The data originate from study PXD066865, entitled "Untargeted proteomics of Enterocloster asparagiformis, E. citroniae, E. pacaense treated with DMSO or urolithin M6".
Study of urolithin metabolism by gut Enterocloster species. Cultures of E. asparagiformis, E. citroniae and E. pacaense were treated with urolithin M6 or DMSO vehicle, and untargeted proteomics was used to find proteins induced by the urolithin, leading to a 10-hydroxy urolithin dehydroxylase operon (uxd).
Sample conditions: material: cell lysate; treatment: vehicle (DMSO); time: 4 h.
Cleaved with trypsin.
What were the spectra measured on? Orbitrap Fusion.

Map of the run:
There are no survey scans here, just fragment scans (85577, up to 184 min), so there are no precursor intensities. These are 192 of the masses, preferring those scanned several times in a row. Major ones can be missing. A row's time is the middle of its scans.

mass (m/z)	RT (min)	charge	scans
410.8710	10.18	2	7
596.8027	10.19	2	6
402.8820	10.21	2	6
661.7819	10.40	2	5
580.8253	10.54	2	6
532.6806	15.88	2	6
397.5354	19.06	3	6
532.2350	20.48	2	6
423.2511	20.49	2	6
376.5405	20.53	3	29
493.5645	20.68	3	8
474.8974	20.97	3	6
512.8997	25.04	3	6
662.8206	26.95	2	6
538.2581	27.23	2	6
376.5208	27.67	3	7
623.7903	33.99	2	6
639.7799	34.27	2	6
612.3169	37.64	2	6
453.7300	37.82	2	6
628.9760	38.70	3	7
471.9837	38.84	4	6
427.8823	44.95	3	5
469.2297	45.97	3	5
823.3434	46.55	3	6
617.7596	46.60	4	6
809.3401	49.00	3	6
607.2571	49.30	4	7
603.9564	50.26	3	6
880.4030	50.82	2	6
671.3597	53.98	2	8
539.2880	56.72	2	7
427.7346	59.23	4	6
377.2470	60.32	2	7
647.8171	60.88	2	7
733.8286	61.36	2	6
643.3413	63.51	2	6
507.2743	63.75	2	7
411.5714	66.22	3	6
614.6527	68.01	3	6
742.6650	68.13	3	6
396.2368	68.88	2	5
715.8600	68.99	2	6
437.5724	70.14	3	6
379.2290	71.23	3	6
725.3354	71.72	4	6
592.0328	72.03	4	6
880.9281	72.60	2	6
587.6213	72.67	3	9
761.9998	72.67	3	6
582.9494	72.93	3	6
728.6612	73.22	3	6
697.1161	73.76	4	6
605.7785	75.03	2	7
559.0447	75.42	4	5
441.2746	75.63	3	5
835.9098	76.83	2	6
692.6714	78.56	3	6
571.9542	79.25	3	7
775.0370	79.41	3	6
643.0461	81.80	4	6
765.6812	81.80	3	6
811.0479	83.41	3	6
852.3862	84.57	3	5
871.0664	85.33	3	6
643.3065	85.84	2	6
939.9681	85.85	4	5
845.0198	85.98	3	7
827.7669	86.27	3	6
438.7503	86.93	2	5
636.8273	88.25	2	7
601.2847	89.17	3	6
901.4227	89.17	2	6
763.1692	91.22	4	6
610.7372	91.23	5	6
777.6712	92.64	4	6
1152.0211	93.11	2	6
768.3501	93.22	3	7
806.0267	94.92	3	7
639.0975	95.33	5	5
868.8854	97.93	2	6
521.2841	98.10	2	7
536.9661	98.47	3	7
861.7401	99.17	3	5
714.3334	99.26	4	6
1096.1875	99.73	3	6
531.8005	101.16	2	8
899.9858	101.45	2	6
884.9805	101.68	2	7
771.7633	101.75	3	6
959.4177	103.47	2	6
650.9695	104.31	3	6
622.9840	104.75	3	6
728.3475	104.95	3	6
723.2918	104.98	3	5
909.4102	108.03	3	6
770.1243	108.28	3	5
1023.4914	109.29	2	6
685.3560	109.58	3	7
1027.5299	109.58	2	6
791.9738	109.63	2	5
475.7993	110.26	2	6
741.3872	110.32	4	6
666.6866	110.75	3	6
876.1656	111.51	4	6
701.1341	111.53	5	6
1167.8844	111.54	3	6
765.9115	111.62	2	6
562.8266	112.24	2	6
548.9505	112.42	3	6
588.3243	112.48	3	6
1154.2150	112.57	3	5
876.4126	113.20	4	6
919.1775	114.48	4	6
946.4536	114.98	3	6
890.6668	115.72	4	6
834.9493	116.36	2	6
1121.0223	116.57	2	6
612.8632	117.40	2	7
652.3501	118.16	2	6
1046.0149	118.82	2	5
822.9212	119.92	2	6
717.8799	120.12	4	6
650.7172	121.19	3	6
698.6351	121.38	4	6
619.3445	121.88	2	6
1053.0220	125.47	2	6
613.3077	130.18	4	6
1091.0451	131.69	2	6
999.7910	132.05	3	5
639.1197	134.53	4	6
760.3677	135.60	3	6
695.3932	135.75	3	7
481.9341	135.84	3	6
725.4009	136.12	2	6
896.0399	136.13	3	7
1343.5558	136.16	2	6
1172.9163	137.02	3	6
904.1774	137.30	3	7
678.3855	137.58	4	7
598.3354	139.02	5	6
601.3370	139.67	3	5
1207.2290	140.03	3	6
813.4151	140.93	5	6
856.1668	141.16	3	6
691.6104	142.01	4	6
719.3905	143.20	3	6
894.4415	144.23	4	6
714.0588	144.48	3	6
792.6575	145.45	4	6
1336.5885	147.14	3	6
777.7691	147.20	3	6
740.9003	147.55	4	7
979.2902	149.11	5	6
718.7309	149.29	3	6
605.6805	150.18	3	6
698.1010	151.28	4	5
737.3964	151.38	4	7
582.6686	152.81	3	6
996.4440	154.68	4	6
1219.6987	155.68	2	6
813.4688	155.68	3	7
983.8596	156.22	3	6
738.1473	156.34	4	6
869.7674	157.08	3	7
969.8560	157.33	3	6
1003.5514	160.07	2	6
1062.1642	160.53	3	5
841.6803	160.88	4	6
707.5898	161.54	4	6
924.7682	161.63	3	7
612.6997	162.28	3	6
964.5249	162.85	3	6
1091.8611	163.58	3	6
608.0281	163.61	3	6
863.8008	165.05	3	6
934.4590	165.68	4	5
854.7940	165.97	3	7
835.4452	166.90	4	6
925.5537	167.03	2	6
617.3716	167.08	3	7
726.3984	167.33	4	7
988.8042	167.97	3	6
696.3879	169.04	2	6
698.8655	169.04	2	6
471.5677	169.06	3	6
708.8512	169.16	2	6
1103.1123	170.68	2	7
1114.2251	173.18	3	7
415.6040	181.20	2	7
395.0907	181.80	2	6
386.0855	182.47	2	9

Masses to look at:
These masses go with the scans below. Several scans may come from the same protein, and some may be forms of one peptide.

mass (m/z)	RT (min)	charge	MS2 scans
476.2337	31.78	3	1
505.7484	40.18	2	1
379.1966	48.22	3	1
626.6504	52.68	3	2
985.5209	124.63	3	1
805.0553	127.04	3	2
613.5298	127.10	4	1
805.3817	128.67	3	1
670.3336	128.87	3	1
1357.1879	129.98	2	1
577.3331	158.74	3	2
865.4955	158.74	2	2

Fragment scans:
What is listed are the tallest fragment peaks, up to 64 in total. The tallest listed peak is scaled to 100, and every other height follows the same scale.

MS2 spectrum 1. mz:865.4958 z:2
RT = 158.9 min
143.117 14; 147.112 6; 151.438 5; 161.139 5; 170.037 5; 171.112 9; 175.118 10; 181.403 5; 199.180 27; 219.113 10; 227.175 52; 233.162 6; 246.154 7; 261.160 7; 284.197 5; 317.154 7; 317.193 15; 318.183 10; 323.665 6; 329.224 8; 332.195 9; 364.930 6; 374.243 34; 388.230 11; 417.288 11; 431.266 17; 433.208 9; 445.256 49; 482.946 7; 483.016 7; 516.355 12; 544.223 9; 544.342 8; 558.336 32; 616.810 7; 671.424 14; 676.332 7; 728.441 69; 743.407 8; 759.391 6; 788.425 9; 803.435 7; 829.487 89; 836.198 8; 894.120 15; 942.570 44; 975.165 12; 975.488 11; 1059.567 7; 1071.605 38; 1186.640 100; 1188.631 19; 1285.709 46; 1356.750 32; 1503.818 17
Top candidate: ILFAVDELTGLIGAAAR, probability 0.99
Protein: Hydrolase (WMQ36_18880, A0ABV1DB84, Enterocloster hominis)
What each peak is:
int(AV-CO): 143.117
int(AV): 171.112
y1: 175.118
a2: 199.180
int(FA): 219.113
b2: 227.175
int(LF-CO): 233.162
y2: 246.154
int(LF): 261.160
int(GLI): 284.197
y3: 317.193
int(FAV): 318.183
int(LFA): 332.195
b3: 374.243
y4: 388.230
int(LFAV): 431.266
int(FAVD): 433.208
y5: 445.256
a5: 516.355
b5: 544.342
y6: 558.336
y7: 671.424
y8: 728.441
y15-H2O 2+: 743.407
b7: 788.425
y9: 829.487
y10: 942.570
b10: 1059.567
y11: 1071.605
y12: 1186.640
y13: 1285.709
y14: 1356.750
y15: 1503.818

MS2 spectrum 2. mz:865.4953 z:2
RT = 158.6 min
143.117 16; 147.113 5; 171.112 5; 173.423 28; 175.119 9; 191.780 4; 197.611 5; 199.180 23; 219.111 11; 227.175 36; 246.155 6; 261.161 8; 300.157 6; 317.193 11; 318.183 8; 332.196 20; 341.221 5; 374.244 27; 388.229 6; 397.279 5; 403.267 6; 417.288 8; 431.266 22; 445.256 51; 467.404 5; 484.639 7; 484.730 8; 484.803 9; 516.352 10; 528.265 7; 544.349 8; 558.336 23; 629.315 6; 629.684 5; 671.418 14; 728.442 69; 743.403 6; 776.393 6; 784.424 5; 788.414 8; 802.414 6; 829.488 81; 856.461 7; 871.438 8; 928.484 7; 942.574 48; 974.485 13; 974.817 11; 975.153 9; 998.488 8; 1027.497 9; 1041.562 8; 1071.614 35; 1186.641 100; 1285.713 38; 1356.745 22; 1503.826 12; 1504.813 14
Same precursor as scan 1 and at about the same time. The peaks in common include that scan's y8, y9, y10, y11, y12, y13, y14 and y15.
Top candidate: ILFAVDELTGLIGAAAR, probability 0.99
Protein: Hydrolase (WMQ36_18880, A0ABV1DB84, Enterocloster hominis)
What each peak is:
int(AV-CO): 143.117
int(AV): 171.112
y1: 175.119
a2: 199.180
int(FA): 219.111
b2: 227.175
y2: 246.155
int(LF): 261.161
y3: 317.193
int(FAV): 318.183
int(LFA): 332.196
int(GLIG): 341.221
b3: 374.244
y4: 388.229
int(LFAV): 431.266
y5: 445.256
a5: 516.352
b5: 544.349
y6: 558.336
y7: 671.418
y8: 728.442
y15-H2O 2+: 743.403
b7: 788.414
y9: 829.488
y10: 942.574
b10-H2O: 1041.562
y11: 1071.614
y12: 1186.641
y13: 1285.713
y14: 1356.745
y15: 1503.826

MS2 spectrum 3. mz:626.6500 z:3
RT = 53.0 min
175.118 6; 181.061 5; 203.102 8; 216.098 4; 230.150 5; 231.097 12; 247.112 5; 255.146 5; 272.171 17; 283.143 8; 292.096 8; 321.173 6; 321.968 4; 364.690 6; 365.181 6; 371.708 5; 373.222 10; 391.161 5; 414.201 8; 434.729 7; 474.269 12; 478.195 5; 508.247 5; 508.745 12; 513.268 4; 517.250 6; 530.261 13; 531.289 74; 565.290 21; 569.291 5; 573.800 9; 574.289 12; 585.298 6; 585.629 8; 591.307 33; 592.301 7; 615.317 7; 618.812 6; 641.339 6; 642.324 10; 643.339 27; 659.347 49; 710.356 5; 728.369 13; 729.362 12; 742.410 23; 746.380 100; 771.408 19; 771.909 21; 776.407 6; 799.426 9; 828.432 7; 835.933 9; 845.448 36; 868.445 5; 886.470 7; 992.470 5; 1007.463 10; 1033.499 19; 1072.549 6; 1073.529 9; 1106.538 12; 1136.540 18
Top candidate: TKDANLVGSM(ox)VSQGTTPR, probability 0.99
Protein: Coenzyme F420:L-glutamate ligase-like domain-containing protein (CLOSTASPAR_02676, C0D094, [Clostridium] asparagiforme)
What each peak is:
y1: 175.118
int(TT): 203.102
int(SQ): 216.098
b2: 230.150
int(M(ox)V): 247.112
y2-NH3: 255.146
y2: 272.171
int(GSM(ox)): 292.096
y6-H2O 2+: 321.173
y7-H2O 2+: 364.690
y7-NH3 2+: 365.181
b7 2+: 371.708
y3: 373.222
int(VGSM(ox)): 391.161
int(DANL): 414.201
b9-H2O 2+: 434.729
y4: 474.269
b10-H2O 2+: 508.247
b10-NH3 2+: 508.745
b10 2+: 517.250
b5: 530.261
y5: 531.289
y6-H2O: 641.339
y6-NH3: 642.324
b6: 643.339
y6: 659.347
y7-H2O: 728.369
y7-NH3: 729.362
b7: 742.410
y7: 746.380
b8: 799.426
y8-NH3: 828.432
y8: 845.448
b9-H2O: 868.445
b9: 886.470
y9: 992.470
b10: 1033.499
y11: 1136.540

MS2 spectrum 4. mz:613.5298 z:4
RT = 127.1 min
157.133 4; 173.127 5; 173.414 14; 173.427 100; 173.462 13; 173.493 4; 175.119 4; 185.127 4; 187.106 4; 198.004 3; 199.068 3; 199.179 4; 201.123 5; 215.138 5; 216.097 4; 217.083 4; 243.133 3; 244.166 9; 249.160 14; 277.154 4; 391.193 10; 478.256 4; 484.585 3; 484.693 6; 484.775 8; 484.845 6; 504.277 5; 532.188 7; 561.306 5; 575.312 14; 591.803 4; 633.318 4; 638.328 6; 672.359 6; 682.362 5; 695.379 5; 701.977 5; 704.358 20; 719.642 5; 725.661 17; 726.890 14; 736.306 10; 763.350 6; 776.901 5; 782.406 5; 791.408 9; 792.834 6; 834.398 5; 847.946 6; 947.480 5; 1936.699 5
Top candidate: YLADNDFADLSGDALKEAISER + a calcium ion in place of two protons (+37.947 Da) (site open), probability 0.40
Protein: Coenzyme F420:L-glutamate ligase-like domain-containing protein (CLOSTASPAR_02676, C0D094, [Clostridium] asparagiforme), if the peptide is right
What each peak is:
y1: 175.119
a2: 249.160
b2: 277.154
y3: 391.193
y4: 504.277
y5: 575.312
y12 2+: 638.328
y19 3+: 701.977
y6: 704.358
y20 3+: 725.661
y21 3+: 763.350

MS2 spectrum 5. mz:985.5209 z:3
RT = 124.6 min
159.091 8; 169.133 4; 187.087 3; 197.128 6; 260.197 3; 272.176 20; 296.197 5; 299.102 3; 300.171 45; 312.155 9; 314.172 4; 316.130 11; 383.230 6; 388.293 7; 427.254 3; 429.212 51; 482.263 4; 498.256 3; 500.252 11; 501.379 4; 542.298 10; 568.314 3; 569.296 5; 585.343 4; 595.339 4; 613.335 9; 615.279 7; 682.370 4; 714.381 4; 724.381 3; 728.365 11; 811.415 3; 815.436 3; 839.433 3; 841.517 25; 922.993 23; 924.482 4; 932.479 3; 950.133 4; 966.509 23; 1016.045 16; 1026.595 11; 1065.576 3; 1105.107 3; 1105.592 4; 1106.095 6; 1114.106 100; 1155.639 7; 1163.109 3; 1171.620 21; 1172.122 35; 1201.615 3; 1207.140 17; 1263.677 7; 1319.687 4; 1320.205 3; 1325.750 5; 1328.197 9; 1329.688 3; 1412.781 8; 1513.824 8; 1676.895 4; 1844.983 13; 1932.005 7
Top candidate: IWELADPVVSPAYTSGLEGQPNEIKLK, probability 0.99
Protein: Coenzyme F420:L-glutamate ligase-like domain-containing protein (CLOSTASPAR_02676, C0D094, [Clostridium] asparagiforme)
What each peak is:
immonium W: 159.091
int(PV-CO): 169.133
int(PV): 197.128
y2: 260.197
a2: 272.176
int(PVV): 296.197
b2: 300.171
int(DPV): 312.155
int(ELA): 314.172
int(WE): 316.130
int(PVVS): 383.230
y3: 388.293
b3: 429.212
int(WELA): 500.252
y4: 501.379
b4: 542.298
a5: 585.343
b5: 613.335
b6: 728.365
y7: 841.517
y17 2+: 922.993
b8: 924.482
y18 2+: 966.509
y19 2+: 1016.045
y9: 1026.595
y20 2+: 1065.576
y21-H2O 2+: 1105.107
y21-NH3 2+: 1105.592
y21-NH3 2+ isotope: 1106.095
y21 2+: 1114.106
y10: 1155.639
y22-NH3 2+: 1163.109
y22 2+: 1171.620
y22 2+ isotope: 1172.122
y23 2+: 1207.140
y24 2+: 1263.677
y25-NH3 2+: 1319.687
y12: 1325.750
y25 2+: 1328.197
y13: 1412.781
y14: 1513.824
y15: 1676.895
y17: 1844.983
y18: 1932.005

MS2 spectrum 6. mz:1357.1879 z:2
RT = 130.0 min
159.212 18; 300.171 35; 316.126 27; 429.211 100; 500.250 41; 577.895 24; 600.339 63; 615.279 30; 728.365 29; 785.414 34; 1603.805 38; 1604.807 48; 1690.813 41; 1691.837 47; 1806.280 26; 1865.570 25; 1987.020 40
Against scan 5, the neutral mass is about 241.18 Da lighter. The peaks in common include that scan's b2, b3 and b6. Moved by the same mass: that scan's y7 to 600.339 (y5 here), y9 to 785.414 (y7 here), y17 to 1603.805 (y15 here), y18 to 1690.813 (y16 here).
Top candidate: IWELADPVVSPAYTSGLEGQPNEIK, probability 0.90
Protein: Coenzyme F420:L-glutamate ligase-like domain-containing protein (CLOSTASPAR_02676, C0D094, [Clostridium] asparagiforme)
What each peak is:
b2: 300.171
int(WE): 316.126
b3: 429.211
int(WELA): 500.250
y5: 600.339
b6: 728.365
y7: 785.414
y15: 1603.805
y15 isotope: 1604.807
y16: 1690.813

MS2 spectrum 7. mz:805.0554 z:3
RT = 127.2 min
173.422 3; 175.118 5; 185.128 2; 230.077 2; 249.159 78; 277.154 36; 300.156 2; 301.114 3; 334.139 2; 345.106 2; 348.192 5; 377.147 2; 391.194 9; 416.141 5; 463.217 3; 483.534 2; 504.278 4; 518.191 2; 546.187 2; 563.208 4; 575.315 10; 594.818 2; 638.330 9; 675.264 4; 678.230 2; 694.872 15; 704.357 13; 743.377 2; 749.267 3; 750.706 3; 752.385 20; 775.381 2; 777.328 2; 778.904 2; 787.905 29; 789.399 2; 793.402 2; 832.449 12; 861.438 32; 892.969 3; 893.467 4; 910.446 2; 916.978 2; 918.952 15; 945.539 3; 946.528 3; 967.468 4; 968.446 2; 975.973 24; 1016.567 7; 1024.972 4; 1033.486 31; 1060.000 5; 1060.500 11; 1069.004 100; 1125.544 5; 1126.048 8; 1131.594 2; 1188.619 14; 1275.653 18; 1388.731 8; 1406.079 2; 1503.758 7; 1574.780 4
Top candidate: YLADNDFADLSGDALKEAISER, probability 0.99
Protein: Coenzyme F420:L-glutamate ligase-like domain-containing protein (CLOSTASPAR_02676, C0D094, [Clostridium] asparagiforme)
What each peak is:
y1: 175.118
int(LA): 185.128
int(DN): 230.077
a2: 249.159
b2: 277.154
int(LAD): 300.156
int(ADN): 301.114
int(DFA): 334.139
int(DND): 345.106
b3: 348.192
int(NDF): 377.147
y3: 391.194
int(ADND): 416.141
b4: 463.217
y4: 504.278
y5: 575.315
y11 2+: 594.818
y12 2+: 638.330
b6-NH3: 675.264
y13 2+: 694.872
y6: 704.357
y14-H2O 2+: 743.377
y14 2+: 752.385
y15-H2O 2+: 778.904
y15 2+: 787.905
y7: 832.449
y16 2+: 861.438
y17-NH3 2+: 910.446
y17 2+: 918.952
y8: 945.539
y18-NH3 2+: 967.468
y18 2+: 975.973
y9: 1016.567
y19-NH3 2+: 1024.972
y19 2+: 1033.486
y20-H2O 2+: 1060.000
y20-NH3 2+: 1060.500
y20 2+: 1069.004
y21 2+: 1125.544
y21 2+ isotope: 1126.048
y10: 1131.594
y11: 1188.619
y12: 1275.653
y13: 1388.731
y14: 1503.758

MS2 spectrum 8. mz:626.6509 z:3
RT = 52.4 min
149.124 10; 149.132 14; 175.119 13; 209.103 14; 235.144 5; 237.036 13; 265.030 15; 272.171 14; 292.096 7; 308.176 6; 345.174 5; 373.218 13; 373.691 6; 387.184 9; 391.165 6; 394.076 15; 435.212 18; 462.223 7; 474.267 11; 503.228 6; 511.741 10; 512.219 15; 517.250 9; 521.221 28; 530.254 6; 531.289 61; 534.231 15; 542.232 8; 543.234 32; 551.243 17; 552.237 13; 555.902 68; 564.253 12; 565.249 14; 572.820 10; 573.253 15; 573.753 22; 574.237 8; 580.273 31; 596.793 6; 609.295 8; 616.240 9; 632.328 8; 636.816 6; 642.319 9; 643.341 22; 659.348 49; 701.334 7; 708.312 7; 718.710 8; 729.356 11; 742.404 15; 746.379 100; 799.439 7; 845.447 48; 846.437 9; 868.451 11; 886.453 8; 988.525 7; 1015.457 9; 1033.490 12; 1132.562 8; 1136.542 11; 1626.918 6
Same precursor as scan 3. The peaks in common include scan 3's y2, y3, y4, y5, y6, y7, y8 and y11.
Top candidate: TKDANLVGSM(ox)VSQGTTPR, probability 0.99
Protein: Coenzyme F420:L-glutamate ligase-like domain-containing protein (CLOSTASPAR_02676, C0D094, [Clostridium] asparagiforme)
What each peak is:
y1: 175.119
y2: 272.171
int(GSM(ox)): 292.096
b3: 345.174
y3: 373.218
y7 2+: 373.691
int(VGSM(ox)): 391.165
y4: 474.267
b10 2+: 517.250
b5: 530.254
y5: 531.289
y12-H2O 2+: 609.295
y6-NH3: 642.319
b6: 643.341
y6: 659.348
y7-NH3: 729.356
b7: 742.404
y7: 746.379
b8: 799.439
y8: 845.447
b9-H2O: 868.451
b9: 886.453
b10: 1033.490
b11: 1132.562
y11: 1136.542

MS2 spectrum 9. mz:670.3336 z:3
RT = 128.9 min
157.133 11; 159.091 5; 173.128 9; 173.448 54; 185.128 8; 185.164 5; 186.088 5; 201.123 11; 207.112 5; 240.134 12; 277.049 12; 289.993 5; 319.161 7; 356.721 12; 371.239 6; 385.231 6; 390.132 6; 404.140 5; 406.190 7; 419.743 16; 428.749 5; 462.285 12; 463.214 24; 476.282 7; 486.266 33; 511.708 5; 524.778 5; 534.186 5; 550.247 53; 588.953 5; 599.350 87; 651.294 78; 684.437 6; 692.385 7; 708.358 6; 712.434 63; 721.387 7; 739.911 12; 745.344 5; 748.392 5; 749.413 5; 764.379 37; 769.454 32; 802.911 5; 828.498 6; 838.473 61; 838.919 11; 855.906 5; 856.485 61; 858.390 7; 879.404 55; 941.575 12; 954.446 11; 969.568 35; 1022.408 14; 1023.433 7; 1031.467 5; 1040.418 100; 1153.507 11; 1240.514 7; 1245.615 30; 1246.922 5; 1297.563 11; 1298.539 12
Top candidate: RLTDLIGSLC[+58.0055]DLTSGSGDK, probability 0.90
Protein: Coenzyme F420:L-glutamate ligase-like domain-containing protein (CLOSTASPAR_02676, C0D094, [Clostridium] asparagiforme)
What each peak is:
int(SL-CO): 173.128
int(SL): 201.123
int(C[+58.0055]D): 277.049
y3: 319.161
b6 2+: 356.721
b3: 371.239
b7 2+: 385.231
int(LC[+58.0055]D): 390.132
y4: 406.190
b8-H2O 2+: 419.743
b8 2+: 428.749
y5: 463.214
b9-H2O 2+: 476.282
b4: 486.266
y10-H2O 2+: 511.708
y6: 550.247
b5: 599.350
y7: 651.294
a6: 684.437
b6: 712.434
y8: 764.379
b7: 769.454
a8: 828.498
b8-H2O: 838.473
b8: 856.485
y9: 879.404
a9: 941.575
b9: 969.568
y10-H2O: 1022.408
y10: 1040.418
y11: 1153.507
b11: 1245.615
y13: 1297.563

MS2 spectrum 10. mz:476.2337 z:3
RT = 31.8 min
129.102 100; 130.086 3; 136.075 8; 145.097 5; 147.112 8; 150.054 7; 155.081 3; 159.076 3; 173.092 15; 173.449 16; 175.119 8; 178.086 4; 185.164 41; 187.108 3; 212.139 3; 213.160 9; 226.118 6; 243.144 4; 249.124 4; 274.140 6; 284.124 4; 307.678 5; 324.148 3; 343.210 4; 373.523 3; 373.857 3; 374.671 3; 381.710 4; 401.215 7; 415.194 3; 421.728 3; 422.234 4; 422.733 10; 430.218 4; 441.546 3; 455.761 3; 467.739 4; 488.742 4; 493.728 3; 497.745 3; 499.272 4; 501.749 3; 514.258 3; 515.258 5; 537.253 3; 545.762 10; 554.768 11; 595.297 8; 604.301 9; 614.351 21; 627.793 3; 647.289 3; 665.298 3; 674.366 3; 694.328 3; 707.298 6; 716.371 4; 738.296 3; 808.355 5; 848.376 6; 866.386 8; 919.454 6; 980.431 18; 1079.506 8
Top candidate: GTPHNSAM(ox)PGEIAK with an M+1 precursor, probability 0.65
Protein: Uridine phosphorylase (deoD, A0A3E2V8P8, Enterocloster citroniae), if the peptide is right
What each peak is:
y1-H2O: 129.102
y1-NH3: 130.086
y1: 147.112
b2: 159.076
y6 2+: 307.678
b7-H2O 2+: 324.148
y6: 614.351
b7-H2O: 647.289
b7: 665.298
y9: 919.454

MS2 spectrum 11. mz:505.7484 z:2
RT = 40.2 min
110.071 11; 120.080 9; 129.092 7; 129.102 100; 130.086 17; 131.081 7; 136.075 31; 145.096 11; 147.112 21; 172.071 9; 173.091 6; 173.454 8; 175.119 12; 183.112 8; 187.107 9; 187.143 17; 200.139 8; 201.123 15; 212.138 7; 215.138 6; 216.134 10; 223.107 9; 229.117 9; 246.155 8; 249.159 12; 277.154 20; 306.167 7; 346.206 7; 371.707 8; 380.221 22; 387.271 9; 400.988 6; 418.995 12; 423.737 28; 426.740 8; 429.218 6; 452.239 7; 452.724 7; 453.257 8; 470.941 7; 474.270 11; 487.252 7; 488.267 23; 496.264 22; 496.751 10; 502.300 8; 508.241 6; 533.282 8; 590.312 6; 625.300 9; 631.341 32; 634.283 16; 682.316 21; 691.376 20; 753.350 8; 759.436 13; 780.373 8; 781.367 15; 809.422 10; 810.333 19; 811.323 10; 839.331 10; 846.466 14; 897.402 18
Top candidate: IGSAGAYSER, probability 0.85
Protein: Uridine phosphorylase (deoD, A0A3E2V8P8, Enterocloster citroniae)
What each peak is:
immonium Y: 136.075
y1: 175.119
y5: 625.300
y6: 682.316
y7: 753.350
y9: 897.402

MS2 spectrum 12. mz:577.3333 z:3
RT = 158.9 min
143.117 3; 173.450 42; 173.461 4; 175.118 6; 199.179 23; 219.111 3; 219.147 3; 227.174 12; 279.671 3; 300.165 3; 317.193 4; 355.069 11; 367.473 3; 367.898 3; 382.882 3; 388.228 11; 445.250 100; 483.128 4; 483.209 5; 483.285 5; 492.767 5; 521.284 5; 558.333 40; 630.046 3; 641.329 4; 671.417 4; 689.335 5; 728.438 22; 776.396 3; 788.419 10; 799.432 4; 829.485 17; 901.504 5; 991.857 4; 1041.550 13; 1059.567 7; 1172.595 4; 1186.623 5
Same neutral mass as scan 1, in a different charge state and at about the same time. Shared peaks include scan 1's y1, y3, y4, y5, y6, y7, y8 and y9.
Top candidate: ILFAVDELTGLIGAAAR, probability 0.99
Protein: Hydrolase (WMQ36_18880, A0ABV1DB84, Enterocloster hominis)
What each peak is:
y1: 175.118
a2: 199.179
int(FA): 219.111
b2: 227.174
y6 2+: 279.671
y3-NH3: 300.165
y3: 317.193
y4: 388.228
y5: 445.250
y6: 558.333
y7: 671.417
y8: 728.438
b7: 788.419
y9: 829.485
b8: 901.504
b10-H2O: 1041.550
b10: 1059.567

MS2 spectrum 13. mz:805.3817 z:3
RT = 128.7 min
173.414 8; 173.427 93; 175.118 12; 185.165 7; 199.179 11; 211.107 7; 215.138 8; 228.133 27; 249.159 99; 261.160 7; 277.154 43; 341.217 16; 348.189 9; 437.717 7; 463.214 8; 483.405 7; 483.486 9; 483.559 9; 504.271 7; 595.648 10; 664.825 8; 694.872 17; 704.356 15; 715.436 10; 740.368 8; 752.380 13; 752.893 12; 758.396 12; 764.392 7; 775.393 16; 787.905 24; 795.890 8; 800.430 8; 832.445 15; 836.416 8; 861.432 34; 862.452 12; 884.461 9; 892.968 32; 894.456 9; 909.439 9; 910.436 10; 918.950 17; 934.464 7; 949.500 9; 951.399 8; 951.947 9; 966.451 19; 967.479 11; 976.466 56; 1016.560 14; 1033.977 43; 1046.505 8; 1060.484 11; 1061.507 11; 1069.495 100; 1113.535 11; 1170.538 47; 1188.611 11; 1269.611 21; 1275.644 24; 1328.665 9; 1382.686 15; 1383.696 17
Compared with scan 7, the neutral mass is about 0.98 Da heavier. Shared peaks include that scan's y9, y11, y12, y13 2+, y14 2+, y15 2+, y16 2+ and y17 2+. Shifted by that mass, divided by the ion's charge: scan 7's y18 2+ to 976.466, y19 2+ to 1033.977, y20 2+ to 1069.495.
Top candidate: YLADN(deam)DFADLSGDALKEAISER, probability 0.99
Protein: Coenzyme F420:L-glutamate ligase-like domain-containing protein (CLOSTASPAR_02676, C0D094, [Clostridium] asparagiforme)
What each peak is:
y1: 175.118
a2: 249.159
b2: 277.154
b3: 348.189
b4: 463.214
y4: 504.271
y13 2+: 694.872
y6: 704.356
y14 2+: 752.380
y15 2+: 787.905
y7: 832.445
y16 2+: 861.432
y17-NH3 2+: 910.436
y17 2+: 918.950
y18 2+: 976.466
y9: 1016.560
y19 2+: 1033.977
y20-H2O 2+: 1060.484
y20 2+: 1069.495
y11: 1188.611
y12: 1275.644

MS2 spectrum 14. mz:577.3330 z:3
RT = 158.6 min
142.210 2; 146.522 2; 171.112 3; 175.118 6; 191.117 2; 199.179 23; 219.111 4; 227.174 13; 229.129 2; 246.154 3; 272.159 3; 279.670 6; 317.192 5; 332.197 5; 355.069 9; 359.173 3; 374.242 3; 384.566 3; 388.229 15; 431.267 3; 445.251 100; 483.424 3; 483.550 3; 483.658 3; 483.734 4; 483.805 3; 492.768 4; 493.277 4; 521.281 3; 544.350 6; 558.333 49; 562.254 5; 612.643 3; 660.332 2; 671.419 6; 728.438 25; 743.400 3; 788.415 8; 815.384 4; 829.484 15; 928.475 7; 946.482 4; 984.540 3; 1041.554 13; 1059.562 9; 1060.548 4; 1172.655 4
Same neutral mass as scan 1, at another charge and at about the same time. Recurring here: scan 1's y2, y3, y4, y5, y6, y7, y8 and y9.
Top candidate: ILFAVDELTGLIGAAAR, probability 0.99
Protein: Hydrolase (WMQ36_18880, A0ABV1DB84, Enterocloster hominis)
What each peak is:
int(AV): 171.112
y1: 175.118
int(FA-CO): 191.117
a2: 199.179
int(FA): 219.111
b2: 227.174
y2-NH3: 229.129
y2: 246.154
int(LTG): 272.159
y6 2+: 279.670
y3: 317.192
int(LFA): 332.197
b3: 374.242
y4: 388.229
int(LFAV): 431.267
y5: 445.251
b5: 544.350
y6: 558.333
y7: 671.419
y8: 728.438
y15-H2O 2+: 743.400
b7: 788.415
y9: 829.484
b9-H2O: 984.540
b10-H2O: 1041.554
b10: 1059.562
b11: 1172.655

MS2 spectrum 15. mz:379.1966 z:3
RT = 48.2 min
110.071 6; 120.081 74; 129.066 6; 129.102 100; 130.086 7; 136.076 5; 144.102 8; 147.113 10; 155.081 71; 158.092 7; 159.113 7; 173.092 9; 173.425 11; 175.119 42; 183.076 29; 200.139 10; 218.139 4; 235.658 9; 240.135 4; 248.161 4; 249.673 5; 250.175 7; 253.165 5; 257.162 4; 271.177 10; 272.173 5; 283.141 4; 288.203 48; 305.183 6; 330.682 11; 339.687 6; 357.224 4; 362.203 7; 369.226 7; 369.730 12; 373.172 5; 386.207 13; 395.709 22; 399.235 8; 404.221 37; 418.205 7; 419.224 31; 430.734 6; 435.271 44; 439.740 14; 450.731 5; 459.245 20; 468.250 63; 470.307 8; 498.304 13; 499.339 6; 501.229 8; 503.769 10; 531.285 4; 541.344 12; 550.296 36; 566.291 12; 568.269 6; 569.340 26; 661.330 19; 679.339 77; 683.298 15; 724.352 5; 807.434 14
Top candidate: EAGAKEDFIR, probability 0.99
Protein: Hydrolase (WMQ36_18880, A0ABV1DB84, Enterocloster hominis)
What each peak is:
immonium F: 120.081
int(AG): 129.066
y1-NH3: 158.092
a2: 173.092
y1: 175.119
b2-H2O: 183.076
int(AK): 200.139
y3 2+: 218.139
int(GAK): 257.162
y2-NH3: 271.177
y2: 288.203
int(KED): 373.172
y6-NH3 2+: 395.709
y6 2+: 404.221
y7-H2O 2+: 430.734
y3: 435.271
y7 2+: 439.740
y8-H2O 2+: 459.245
y8 2+: 468.250
y9 2+: 503.769
y4: 550.296
b6-H2O: 568.269
y5-H2O: 661.330
y5: 679.339
b7-H2O: 683.298
y6: 807.434

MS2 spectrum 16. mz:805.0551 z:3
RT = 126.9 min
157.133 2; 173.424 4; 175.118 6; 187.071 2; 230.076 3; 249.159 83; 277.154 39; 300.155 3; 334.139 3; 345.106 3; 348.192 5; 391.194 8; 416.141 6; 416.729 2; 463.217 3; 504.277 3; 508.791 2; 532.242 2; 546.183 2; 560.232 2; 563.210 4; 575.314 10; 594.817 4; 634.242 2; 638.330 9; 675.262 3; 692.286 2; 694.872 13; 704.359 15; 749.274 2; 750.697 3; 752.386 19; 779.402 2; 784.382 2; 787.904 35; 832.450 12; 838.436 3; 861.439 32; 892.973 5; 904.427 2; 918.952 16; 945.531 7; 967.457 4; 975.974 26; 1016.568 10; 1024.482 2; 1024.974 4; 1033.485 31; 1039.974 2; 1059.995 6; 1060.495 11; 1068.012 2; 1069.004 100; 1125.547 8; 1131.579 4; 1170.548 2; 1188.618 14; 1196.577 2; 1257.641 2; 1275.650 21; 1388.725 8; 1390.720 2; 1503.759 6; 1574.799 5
The same precursor as scan 7 and at about the same time. The peaks in common include scan 7's y14 2+, y15 2+, y16 2+, y17 2+, y18 2+, y19 2+, y20 2+ and y21 2+.
Top candidate: YLADNDFADLSGDALKEAISER, probability 0.99
Protein: Coenzyme F420:L-glutamate ligase-like domain-containing protein (CLOSTASPAR_02676, C0D094, [Clostridium] asparagiforme)
What each peak is:
y1: 175.118
int(AD): 187.071
int(DN): 230.076
a2: 249.159
b2: 277.154
int(LAD): 300.155
int(DFA): 334.139
int(DND): 345.106
b3: 348.192
y3: 391.194
int(ADND): 416.141
y7 2+: 416.729
b4: 463.217
y4: 504.277
y9 2+: 508.791
b5-NH3: 560.232
y5: 575.314
y11 2+: 594.817
y12 2+: 638.330
b6-NH3: 675.262
b6: 692.286
y13 2+: 694.872
y6: 704.359
y21 3+: 750.697
y14 2+: 752.386
y15 2+: 787.904
y7: 832.450
y16 2+: 861.439
y17 2+: 918.952
y8: 945.531
y18-NH3 2+: 967.457
y18 2+: 975.974
y9: 1016.568
y19-H2O 2+: 1024.482
y19-NH3 2+: 1024.974
y19 2+: 1033.485
y20-H2O 2+: 1059.995
y20-NH3 2+: 1060.495
y20 2+: 1069.004
y21 2+: 1125.547
y11: 1188.618
y12-H2O: 1257.641
y12: 1275.650
y13: 1388.725
y14: 1503.759
y15: 1574.799

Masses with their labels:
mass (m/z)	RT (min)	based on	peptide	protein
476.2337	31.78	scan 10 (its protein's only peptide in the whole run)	GTPHNSAM(ox)PGEIAK with an M+1 precursor (uncertain)	deoD, if the peptide is right (rests on one peptide)
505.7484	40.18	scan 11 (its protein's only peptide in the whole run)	IGSAGAYSER	deoD (rests on one peptide)
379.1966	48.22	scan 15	EAGAKEDFIR	Hydrolase (A0ABV1DB84)
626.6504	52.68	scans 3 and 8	TKDANLVGSM(ox)VSQGTTPR	Coenzyme F420:L-glutamate ligase-like domain-containing protein (C0D094)
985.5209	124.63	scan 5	IWELADPVVSPAYTSGLEGQPNEIKLK	Coenzyme F420:L-glutamate ligase-like domain-containing protein (C0D094)
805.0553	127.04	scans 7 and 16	YLADNDFADLSGDALKEAISER	Coenzyme F420:L-glutamate ligase-like domain-containing protein (C0D094)
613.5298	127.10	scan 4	YLADNDFADLSGDALKEAISER and a calcium ion in place of two protons (+37.947 Da), position not fixed by the fragments (only a guess)	Coenzyme F420:L-glutamate ligase-like domain-containing protein (C0D094), if the peptide is right
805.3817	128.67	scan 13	YLADN(deam)DFADLSGDALKEAISER	Coenzyme F420:L-glutamate ligase-like domain-containing protein (C0D094)
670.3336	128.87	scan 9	RLTDLIGSLC[+58.0055]DLTSGSGDK	Coenzyme F420:L-glutamate ligase-like domain-containing protein (C0D094)
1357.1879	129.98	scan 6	IWELADPVVSPAYTSGLEGQPNEIK	Coenzyme F420:L-glutamate ligase-like domain-containing protein (C0D094)
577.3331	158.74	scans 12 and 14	ILFAVDELTGLIGAAAR	Hydrolase (A0ABV1DB84)
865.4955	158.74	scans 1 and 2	ILFAVDELTGLIGAAAR	Hydrolase (A0ABV1DB84)

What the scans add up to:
- Scans 1, 2, 12, 14 and 15: 2 peptides of Hydrolase (WMQ36_18880, A0ABV1DB84, Enterocloster hominis). These scans cover residues 78-87 and 109-125 of its 196 residues.
- Scans 3, 5, 6, 7, 8, 9, 13 and 16: 5 peptides of Coenzyme F420:L-glutamate ligase-like domain-containing protein (CLOSTASPAR_02676, C0D094, [Clostridium] asparagiforme). These scans cover residues 296-344 and 347-383 of its 399 residues. Scan 4 may belong here too.